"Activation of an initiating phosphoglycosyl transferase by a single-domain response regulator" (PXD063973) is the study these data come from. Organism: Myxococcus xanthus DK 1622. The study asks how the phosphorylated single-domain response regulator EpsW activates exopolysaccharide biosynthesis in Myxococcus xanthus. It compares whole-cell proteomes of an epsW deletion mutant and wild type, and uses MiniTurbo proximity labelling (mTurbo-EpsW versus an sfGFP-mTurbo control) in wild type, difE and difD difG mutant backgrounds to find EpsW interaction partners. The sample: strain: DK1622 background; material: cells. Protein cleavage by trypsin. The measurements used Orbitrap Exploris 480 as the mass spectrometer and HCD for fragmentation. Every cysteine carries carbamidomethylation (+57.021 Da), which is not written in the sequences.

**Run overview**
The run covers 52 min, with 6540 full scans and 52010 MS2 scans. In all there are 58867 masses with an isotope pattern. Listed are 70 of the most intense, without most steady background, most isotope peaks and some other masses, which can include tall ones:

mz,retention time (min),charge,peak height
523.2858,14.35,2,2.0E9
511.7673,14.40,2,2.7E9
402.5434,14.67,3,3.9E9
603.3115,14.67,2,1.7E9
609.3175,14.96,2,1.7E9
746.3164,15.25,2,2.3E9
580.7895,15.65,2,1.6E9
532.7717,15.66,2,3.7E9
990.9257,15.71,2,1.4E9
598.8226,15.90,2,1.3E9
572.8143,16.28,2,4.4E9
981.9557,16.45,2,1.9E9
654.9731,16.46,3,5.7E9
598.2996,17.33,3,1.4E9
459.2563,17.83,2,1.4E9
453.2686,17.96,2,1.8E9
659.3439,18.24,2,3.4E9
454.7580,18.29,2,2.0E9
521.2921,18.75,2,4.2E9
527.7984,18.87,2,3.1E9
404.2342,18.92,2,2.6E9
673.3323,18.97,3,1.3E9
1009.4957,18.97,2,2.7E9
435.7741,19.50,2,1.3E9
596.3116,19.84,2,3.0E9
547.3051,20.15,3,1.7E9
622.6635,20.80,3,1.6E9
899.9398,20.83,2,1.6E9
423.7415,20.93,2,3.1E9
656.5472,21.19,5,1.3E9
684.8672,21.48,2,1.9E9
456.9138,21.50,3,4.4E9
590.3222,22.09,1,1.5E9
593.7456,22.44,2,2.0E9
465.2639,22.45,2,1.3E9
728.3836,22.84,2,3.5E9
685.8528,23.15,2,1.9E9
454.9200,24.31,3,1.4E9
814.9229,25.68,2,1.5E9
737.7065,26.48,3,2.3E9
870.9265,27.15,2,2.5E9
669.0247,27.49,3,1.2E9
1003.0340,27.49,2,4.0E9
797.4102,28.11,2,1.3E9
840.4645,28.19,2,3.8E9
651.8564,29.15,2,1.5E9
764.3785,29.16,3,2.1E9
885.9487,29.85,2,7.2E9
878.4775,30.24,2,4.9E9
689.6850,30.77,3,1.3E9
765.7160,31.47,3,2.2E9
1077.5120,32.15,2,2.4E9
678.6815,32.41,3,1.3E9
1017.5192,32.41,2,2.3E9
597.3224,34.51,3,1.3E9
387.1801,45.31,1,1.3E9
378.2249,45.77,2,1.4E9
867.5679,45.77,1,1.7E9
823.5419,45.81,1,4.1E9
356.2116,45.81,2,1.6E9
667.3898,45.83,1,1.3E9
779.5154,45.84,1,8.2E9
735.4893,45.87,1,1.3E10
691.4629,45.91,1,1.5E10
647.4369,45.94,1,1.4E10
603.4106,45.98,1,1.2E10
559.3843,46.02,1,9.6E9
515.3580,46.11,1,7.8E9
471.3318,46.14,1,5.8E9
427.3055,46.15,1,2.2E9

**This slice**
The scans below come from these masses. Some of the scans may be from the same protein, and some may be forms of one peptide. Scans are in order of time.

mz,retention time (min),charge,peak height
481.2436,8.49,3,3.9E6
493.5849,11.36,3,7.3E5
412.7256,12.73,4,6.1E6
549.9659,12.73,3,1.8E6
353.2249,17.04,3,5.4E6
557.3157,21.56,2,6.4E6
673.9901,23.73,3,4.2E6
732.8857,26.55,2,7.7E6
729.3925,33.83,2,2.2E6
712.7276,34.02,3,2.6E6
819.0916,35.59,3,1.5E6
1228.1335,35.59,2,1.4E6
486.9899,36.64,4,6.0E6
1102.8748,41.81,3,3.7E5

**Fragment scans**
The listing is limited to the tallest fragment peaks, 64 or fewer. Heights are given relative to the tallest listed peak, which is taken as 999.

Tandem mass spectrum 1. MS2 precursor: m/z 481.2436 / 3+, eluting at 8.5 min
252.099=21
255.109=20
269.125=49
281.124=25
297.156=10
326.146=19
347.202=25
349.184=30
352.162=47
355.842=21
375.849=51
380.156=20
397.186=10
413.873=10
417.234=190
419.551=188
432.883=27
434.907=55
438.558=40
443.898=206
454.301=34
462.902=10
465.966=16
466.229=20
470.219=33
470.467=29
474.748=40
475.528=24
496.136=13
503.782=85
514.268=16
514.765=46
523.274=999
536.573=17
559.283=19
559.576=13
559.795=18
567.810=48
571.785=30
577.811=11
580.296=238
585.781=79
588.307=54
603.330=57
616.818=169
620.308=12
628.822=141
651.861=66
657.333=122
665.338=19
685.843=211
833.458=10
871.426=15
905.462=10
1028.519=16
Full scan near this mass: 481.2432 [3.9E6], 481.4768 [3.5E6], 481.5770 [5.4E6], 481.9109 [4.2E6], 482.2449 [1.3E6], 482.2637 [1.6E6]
Proposed peptide: AGGPNPDSNSTLRR
Estimated probability: 99%
From: Probable transcriptional regulatory protein MXAN_7062 (MXAN_7062, Q1CWP8)
Identified fragments: {"GPN internal": 269.125, "GGPN internal": 326.146, "b5-NH3+": 380.156, "b5+": 397.186, "y7++": 417.234, "y11+++": 419.551, "y12+++": 438.558, "y8-NH3++": 466.229, "y8++": 474.748, "y9-H2O++": 514.268, "y9-NH3++": 514.765, "y9++": 523.274, "y10-NH3++": 571.785, "y10++": 580.296, "y11-NH3++": 620.308, "y11++": 628.822, "y12++": 657.333, "y13++": 685.843, "y7+": 833.458, "y9-NH3+": 1028.519}

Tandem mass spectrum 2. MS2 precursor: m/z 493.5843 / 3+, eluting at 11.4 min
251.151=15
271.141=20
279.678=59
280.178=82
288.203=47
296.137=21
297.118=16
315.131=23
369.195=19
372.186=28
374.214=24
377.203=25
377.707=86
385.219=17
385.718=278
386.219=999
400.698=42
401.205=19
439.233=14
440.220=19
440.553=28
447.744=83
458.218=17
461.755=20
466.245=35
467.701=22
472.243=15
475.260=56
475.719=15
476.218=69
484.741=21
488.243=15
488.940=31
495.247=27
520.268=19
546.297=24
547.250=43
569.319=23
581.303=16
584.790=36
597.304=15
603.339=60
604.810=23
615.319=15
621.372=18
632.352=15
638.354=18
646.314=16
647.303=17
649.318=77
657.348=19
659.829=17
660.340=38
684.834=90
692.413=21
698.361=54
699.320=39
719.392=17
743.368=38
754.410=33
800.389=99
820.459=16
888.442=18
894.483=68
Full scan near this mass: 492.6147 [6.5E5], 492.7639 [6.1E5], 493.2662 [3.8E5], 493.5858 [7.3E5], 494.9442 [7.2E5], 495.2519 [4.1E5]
Proposed peptide: AAQEGQPVESLHGR
Estimated probability: 90%
From: Aspartate kinase/homoserine dehydrogenase (MXAN_2278, Q1DA24)
Identified fragments: {"b3+": 271.141, "y8-NH3++": 439.233, "y8++": 447.744, "y5+": 569.319, "y11++": 604.810, "y12-H2O++": 659.829, "y6+": 698.361, "y8+": 894.483}
Probable second peptide in the scan: VVLHTAAQNATAQR (3+, m/z 493.94): y3+ 374.214, y4+ 475.260, b6+ 621.372, y6+ 660.340, b7+ 692.413

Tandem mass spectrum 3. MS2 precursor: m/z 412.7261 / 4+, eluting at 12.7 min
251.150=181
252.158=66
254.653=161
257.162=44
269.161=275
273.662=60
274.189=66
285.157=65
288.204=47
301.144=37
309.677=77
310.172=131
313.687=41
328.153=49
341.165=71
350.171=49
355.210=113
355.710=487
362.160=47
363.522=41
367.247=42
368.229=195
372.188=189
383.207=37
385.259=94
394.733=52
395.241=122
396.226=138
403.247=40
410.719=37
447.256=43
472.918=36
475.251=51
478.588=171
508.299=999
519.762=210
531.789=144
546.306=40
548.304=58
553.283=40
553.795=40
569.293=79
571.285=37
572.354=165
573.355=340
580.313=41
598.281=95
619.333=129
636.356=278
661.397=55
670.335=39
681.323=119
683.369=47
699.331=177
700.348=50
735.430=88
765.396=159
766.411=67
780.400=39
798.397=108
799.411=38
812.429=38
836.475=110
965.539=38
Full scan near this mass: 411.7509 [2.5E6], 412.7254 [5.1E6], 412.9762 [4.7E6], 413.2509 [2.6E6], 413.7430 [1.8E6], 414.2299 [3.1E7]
Proposed peptide: TLGAKDPETVQPHVR
Estimated probability: 99%
From: UvrABC system protein A (snorO, Q1D8L1)
Identified fragments: {"y4++": 254.653, "y2-NH3+": 257.162, "y2+": 274.189, "y5-NH3++": 310.172, "PET internal": 328.153, "GAKD internal": 372.188, "y13+++": 478.588, "y4+": 508.299, "y9++": 531.789, "b6-NH3+": 569.293, "b12++": 619.333, "y5+": 636.356, "b7+": 683.369, "y6+": 735.430, "y14-NH3++": 765.396, "b8+": 812.429, "y7+": 836.475}

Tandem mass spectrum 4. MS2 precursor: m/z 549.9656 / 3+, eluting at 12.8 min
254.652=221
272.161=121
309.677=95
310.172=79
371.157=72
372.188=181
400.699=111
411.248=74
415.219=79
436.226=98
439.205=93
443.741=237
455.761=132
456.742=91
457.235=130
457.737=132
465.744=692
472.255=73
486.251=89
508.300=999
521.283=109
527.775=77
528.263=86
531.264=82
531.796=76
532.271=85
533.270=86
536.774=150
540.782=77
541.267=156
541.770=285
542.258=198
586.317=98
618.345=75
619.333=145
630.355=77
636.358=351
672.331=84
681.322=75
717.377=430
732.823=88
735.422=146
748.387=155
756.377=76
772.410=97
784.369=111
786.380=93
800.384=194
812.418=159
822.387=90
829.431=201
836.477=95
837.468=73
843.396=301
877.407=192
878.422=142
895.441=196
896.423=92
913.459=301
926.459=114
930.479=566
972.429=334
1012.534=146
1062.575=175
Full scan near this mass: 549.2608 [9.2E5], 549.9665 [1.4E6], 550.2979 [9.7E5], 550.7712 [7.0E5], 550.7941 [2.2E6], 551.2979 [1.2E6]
Same neutral mass as scan 3, in a different charge state and at about the same time. The peaks in common include scan 3's b8+, b12++, y4+, y4++, y5+, y6+, y7+ and y9++.
Proposed peptide: TLGAKDPETVQPHVR
Estimated probability: 99%
From: UvrABC system protein A (snorO, Q1D8L1)
Identified fragments: {"y4++": 254.652, "b3+": 272.161, "y5-NH3++": 310.172, "GAKD internal": 372.188, "y3+": 411.248, "b9++": 457.235, "b9++ isotope": 457.737, "y4+": 508.300, "y9++": 531.796, "b6+": 586.317, "b12++": 619.333, "y5+": 636.358, "y13++": 717.377, "y6+": 735.422, "b8+": 812.418, "y7+": 836.477, "b9-H2O+": 895.441, "b9-NH3+": 896.423, "b9+": 913.459, "b10+": 1012.534, "y9+": 1062.575}

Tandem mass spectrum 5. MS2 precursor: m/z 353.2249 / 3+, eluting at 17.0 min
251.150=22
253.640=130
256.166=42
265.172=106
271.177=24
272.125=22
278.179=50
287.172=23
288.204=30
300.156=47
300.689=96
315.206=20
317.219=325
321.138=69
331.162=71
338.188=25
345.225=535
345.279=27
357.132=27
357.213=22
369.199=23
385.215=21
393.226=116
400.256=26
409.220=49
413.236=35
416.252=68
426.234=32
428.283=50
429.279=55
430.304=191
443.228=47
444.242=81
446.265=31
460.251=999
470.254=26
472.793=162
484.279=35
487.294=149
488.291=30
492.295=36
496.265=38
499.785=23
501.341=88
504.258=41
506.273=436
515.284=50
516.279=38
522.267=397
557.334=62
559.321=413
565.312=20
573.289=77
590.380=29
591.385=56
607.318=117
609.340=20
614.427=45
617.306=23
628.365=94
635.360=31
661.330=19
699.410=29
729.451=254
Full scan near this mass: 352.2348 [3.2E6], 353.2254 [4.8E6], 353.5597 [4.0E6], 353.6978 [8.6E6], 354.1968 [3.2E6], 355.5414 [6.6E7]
Proposed peptide: ISKDIAIAVK
Estimated probability: 99%
From: Probable transcriptional regulatory protein MXAN_7062 (MXAN_7062, Q1CWP8)
Identified fragments: {"AIA internal": 256.166, "DIA internal": 300.156, "y3+": 317.219, "SKD internal": 331.162, "KDI internal": 357.213, "a4+": 416.252, "b4-H2O+": 426.234, "y8++": 429.279, "y4+": 430.304, "b4+": 444.242, "y9++": 472.793, "y5+": 501.341, "b5+": 557.334, "y6+": 614.427, "b6+": 628.365, "y7+": 729.451}

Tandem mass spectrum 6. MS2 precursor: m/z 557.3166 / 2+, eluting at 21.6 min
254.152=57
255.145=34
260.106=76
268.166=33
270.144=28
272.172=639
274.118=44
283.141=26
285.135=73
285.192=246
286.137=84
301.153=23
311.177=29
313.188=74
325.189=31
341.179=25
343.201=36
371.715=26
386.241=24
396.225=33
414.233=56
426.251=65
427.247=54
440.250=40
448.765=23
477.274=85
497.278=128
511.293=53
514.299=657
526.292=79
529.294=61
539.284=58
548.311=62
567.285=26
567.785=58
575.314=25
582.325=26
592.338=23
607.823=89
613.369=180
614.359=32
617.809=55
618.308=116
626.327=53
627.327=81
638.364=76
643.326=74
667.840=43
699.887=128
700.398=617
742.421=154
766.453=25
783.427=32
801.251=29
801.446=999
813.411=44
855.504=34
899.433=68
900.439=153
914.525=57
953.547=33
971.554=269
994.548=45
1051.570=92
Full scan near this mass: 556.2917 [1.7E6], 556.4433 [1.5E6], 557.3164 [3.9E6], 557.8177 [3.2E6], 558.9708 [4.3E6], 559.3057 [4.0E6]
Proposed peptide: AAGLTSVPLER
Estimated probability: 99%
From: Protoheme IX farnesyltransferase (ctaB, Q1D1K4)
Identified fragments: {"a4+": 285.192, "b4+": 313.188, "a5+": 386.241, "b5-H2O+": 396.225, "b5+": 414.233, "y8-H2O++": 448.765, "y9-H2O++": 477.274, "y4-NH3+": 497.278, "y4+": 514.299, "precursor-H2O++": 548.311, "b7-H2O+": 582.325, "y5+": 613.369, "y6+": 700.398, "y7+": 801.446, "y8+": 914.525, "y9-H2O+": 953.547, "y9+": 971.554}

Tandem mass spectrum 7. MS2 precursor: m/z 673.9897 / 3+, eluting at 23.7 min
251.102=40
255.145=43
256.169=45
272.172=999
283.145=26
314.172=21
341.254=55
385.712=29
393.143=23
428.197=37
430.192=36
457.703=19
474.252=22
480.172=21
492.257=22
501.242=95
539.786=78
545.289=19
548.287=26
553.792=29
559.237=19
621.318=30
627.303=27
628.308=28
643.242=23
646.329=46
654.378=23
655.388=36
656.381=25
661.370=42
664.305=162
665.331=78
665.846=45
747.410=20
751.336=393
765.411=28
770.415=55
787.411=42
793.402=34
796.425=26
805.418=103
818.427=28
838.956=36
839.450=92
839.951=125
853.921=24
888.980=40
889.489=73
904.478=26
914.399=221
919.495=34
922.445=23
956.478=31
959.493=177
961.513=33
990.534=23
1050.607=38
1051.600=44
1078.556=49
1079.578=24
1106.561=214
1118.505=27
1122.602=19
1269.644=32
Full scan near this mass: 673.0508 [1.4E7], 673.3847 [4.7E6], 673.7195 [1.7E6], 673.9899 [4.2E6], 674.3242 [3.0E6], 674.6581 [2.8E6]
Proposed peptide: LAEPHLGSPGFYSYNDPR
Estimated probability: 99%
From: UvrABC system protein A (snorO, Q1D8L1)
Identified fragments: {"YS internal": 251.102, "y2-NH3+": 255.145, "y2+": 272.172, "b3+": 314.172, "YND internal": 393.143, "y7++": 457.703, "SYND internal": 480.172, "PHLGS internal": 492.257, "y4+": 501.242, "b5+": 548.287, "b11++": 553.792, "b6+": 661.370, "y5+": 664.305, "y6+": 751.336, "b8-H2O+": 787.411, "b8+": 805.418, "y7+": 914.399, "b10+": 959.493, "b11+": 1106.561, "y9+": 1118.505}

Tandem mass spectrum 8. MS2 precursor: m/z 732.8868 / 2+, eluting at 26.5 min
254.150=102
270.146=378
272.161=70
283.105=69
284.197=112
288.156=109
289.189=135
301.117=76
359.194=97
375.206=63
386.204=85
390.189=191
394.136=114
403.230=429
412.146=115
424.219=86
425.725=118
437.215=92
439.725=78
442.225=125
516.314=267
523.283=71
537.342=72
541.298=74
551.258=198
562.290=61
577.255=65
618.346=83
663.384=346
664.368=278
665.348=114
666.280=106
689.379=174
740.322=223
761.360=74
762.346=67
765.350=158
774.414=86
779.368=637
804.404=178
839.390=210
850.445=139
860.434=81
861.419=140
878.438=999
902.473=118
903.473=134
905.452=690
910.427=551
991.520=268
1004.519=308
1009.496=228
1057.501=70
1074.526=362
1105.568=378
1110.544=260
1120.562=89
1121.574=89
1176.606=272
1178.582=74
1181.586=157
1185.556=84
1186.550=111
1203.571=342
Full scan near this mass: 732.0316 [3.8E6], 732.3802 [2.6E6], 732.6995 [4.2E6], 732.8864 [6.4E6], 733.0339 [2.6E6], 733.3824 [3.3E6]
Proposed peptide: STVATVTDAAQMLR isolated at M+1
Estimated probability: 90%
From: UvrABC system protein A (snorO, Q1D8L1)
Identified fragments: {"TVA-H2O internal": 254.150, "b3-H2O+": 270.146, "TVA internal": 272.161, "b3+": 288.156, "b4+": 359.194, "b6-H2O+": 541.298, "y5+": 618.346, "y6+": 689.379, "y7+": 804.404, "y8+": 905.452, "y9+": 1004.519, "y10+": 1105.568, "y11+": 1176.606}

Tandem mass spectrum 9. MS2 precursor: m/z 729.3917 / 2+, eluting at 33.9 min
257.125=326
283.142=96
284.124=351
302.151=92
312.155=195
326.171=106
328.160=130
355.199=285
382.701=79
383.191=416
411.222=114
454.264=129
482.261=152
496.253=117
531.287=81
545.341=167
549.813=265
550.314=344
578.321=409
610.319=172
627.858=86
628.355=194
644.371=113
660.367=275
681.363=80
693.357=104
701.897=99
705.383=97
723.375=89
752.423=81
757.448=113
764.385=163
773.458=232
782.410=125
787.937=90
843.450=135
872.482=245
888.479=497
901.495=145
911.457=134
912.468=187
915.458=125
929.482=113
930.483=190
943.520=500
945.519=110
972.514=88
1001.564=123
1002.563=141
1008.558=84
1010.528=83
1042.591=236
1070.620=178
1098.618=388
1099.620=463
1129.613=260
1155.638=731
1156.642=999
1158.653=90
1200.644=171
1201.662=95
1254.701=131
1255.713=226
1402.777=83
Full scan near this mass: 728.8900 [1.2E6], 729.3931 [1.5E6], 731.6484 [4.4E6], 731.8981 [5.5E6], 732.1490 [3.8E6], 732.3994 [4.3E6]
Proposed peptide: unidentified

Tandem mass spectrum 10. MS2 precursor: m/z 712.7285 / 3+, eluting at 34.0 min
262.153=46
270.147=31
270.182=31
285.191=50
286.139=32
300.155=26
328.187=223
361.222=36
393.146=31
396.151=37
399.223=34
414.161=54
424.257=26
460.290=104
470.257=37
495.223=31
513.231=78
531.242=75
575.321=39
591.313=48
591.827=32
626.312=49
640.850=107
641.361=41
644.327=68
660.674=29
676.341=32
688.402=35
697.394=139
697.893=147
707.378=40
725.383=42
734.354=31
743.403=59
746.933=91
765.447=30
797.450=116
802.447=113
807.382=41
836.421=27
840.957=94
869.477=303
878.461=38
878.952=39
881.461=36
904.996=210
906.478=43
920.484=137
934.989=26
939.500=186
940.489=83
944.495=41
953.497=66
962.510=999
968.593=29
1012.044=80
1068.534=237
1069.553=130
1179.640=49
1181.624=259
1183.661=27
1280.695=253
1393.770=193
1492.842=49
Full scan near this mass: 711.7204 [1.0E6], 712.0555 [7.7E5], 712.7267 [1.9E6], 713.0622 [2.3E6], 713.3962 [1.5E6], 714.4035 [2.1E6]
Proposed peptide: LVDAGSTVIVIEHNLDVVSR
Estimated probability: 99%
From: UvrABC system protein A (snorO, Q1D8L1)
Identified fragments: {"y2+": 262.153, "VDA internal": 286.139, "b3+": 328.187, "y3+": 361.222, "b4+": 399.223, "y4+": 460.290, "y8++": 470.257, "y5+": 575.321, "y10++": 591.313, "b7-H2O+": 626.312, "y11++": 640.850, "b7+": 644.327, "y6+": 688.402, "y12++": 697.394, "y12++ isotope": 697.893, "b8-H2O+": 725.383, "b8+": 743.403, "y13++": 746.933, "y14++": 797.450, "y7+": 802.447, "y15++": 840.957, "y16++": 869.477, "y17++": 904.996, "y8+": 939.500, "y18-H2O++": 953.497, "y18++": 962.510, "y19++": 1012.044, "y9+": 1068.534, "b12-H2O+": 1179.640, "y10+": 1181.624, "y11+": 1280.695, "y12+": 1393.770, "y13+": 1492.842}

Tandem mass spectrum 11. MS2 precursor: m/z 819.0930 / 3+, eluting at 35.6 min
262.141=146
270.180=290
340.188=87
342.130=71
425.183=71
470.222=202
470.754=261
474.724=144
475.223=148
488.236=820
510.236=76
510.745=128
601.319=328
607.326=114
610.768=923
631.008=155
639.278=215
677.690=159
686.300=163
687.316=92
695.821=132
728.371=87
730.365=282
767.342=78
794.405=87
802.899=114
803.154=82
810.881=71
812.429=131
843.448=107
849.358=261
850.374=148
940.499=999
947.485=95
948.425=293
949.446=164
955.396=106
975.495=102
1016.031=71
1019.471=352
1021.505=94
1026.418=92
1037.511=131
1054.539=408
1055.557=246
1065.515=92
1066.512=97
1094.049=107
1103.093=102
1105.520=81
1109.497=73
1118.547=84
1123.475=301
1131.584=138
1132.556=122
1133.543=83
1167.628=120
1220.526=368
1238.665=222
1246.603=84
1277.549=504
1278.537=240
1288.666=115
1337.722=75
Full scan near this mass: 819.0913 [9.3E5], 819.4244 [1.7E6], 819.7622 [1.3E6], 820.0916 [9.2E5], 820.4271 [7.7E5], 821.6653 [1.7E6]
Proposed peptide: GLVPVSADSEYVALNPIELPEDK
Estimated probability: 99%
From: Probable transcriptional regulatory protein MXAN_7062 (MXAN_7062, Q1CWP8)
Identified fragments: {"y2+": 262.141, "b3+": 270.180, "PIE internal": 340.188, "PED internal": 342.130, "y4-H2O+": 470.222, "y8++": 470.754, "y4+": 488.236, "y5+": 601.319, "y6+": 730.365, "y7+": 843.448, "y8+": 940.499, "y9-NH3+": 1037.511, "y9+": 1054.539, "b11+": 1118.547, "y10+": 1167.628, "y11+": 1238.665, "y12+": 1337.722}

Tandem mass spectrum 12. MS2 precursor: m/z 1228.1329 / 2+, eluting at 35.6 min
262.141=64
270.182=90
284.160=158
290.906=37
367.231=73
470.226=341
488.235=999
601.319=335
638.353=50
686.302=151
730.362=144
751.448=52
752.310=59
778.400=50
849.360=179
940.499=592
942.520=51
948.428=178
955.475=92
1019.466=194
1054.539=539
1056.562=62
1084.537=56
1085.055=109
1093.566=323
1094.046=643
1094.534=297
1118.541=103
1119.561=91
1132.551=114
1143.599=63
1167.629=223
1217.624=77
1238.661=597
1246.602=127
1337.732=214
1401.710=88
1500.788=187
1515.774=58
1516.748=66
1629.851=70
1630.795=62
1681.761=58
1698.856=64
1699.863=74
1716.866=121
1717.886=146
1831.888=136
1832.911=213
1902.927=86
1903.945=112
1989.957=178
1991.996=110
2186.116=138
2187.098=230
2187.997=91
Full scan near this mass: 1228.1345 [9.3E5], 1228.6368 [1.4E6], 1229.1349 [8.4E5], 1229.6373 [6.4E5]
The same neutral mass as scan 11, at another charge and at about the same time. The peaks in common include that scan's y4+, y5+, y6+, y8+, y9+, y10+, y11+ and y12+.
Proposed peptide: GLVPVSADSEYVALNPIELPEDK
Estimated probability: 99%
From: Probable transcriptional regulatory protein MXAN_7062 (MXAN_7062, Q1CWP8)
Identified fragments: {"y2+": 262.141, "b3+": 270.182, "PVS internal": 284.160, "b4+": 367.231, "y4-H2O+": 470.226, "y4+": 488.235, "y5+": 601.319, "y6+": 730.362, "y8+": 940.499, "b10+": 955.475, "y9+": 1054.539, "y20-H2O++": 1084.537, "y20-NH3++": 1085.055, "y20++": 1093.566, "b11+": 1118.541, "y10+": 1167.629, "b12+": 1217.624, "y11+": 1238.661, "y12+": 1337.732, "b14+": 1401.710, "y13+": 1500.788, "b15+": 1515.774, "y14+": 1629.851, "y15-H2O+": 1698.856, "y15-NH3+": 1699.863, "y15+": 1716.866, "y16+": 1831.888, "y17+": 1902.927, "y17+ isotope": 1903.945, "y18+": 1989.957, "y20+": 2186.116}

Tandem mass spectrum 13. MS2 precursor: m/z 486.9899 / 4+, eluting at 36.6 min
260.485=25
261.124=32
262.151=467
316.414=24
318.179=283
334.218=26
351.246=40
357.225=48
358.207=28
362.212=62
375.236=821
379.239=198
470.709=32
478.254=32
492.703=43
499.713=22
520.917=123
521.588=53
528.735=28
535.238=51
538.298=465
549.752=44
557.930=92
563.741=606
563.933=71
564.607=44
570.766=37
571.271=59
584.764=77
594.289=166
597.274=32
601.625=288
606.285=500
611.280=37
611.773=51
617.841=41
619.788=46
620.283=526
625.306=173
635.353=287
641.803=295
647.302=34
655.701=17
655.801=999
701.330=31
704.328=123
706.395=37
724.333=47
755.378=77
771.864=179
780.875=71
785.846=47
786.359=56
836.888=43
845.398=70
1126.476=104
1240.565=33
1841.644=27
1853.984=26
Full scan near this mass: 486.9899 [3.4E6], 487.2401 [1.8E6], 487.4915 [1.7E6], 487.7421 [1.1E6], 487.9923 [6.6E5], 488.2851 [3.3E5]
Proposed peptide: not identified

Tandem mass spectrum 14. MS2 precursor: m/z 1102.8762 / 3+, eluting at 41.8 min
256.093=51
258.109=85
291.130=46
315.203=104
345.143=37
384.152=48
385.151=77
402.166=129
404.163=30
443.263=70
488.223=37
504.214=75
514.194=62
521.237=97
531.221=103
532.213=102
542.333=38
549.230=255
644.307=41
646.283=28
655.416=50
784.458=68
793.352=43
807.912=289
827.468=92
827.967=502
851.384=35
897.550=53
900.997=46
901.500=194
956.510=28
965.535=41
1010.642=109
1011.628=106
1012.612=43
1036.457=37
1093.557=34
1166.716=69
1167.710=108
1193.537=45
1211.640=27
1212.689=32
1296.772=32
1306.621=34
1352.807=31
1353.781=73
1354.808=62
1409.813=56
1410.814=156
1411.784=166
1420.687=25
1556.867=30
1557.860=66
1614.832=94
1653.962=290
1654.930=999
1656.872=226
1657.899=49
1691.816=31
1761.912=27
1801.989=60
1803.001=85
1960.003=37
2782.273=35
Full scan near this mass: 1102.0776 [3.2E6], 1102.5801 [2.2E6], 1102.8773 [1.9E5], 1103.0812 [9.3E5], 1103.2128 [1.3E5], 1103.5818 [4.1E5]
Proposed peptide: no peptide assigned
Part of the spectrum fits: GSEQFPFGGEGVLIELVQAPK (2+, m/z 1101.58): y3+ 315.203, y4+ 443.263, y5+ 542.333, b5+ 549.230, b6+ 646.283, y6+ 655.416, y7+ 784.458, b7+ 793.352, y11+ 1166.716, y15+ 1556.867

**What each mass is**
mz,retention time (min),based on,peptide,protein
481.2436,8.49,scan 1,AGGPNPDSNSTLRR,MXAN_7062
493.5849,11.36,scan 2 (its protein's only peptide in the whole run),AAQEGQPVESLHGR,Aspartate kinase/homoserine dehydrogenase (Q1DA24) (rests on one peptide)
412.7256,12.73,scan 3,TLGAKDPETVQPHVR,snorO
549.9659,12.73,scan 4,TLGAKDPETVQPHVR,snorO
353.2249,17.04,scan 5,ISKDIAIAVK,MXAN_7062
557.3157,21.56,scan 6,AAGLTSVPLER,ctaB
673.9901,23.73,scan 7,LAEPHLGSPGFYSYNDPR,snorO
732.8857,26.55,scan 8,STVATVTDAAQMLR isolated at M+1,snorO
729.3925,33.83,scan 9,unlabelled,-
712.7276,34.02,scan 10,LVDAGSTVIVIEHNLDVVSR,snorO
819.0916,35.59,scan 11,GLVPVSADSEYVALNPIELPEDK,MXAN_7062
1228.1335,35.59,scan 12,GLVPVSADSEYVALNPIELPEDK,MXAN_7062
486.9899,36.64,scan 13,unlabelled,-
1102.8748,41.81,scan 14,unlabelled,-

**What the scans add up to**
- Scans 1, 5, 11 and 12: 3 peptides of Probable transcriptional regulatory protein MXAN_7062 (MXAN_7062, Q1CWP8). These scans cover residues 26-49 and 193-215 of its 240 residues.
- Scans 3, 4, 7, 8 and 10: 4 peptides of UvrABC system protein A (snorO, Q1D8L1). These scans cover residues 97-110, 116-133, 231-245 and 685-704 of its 749 residues.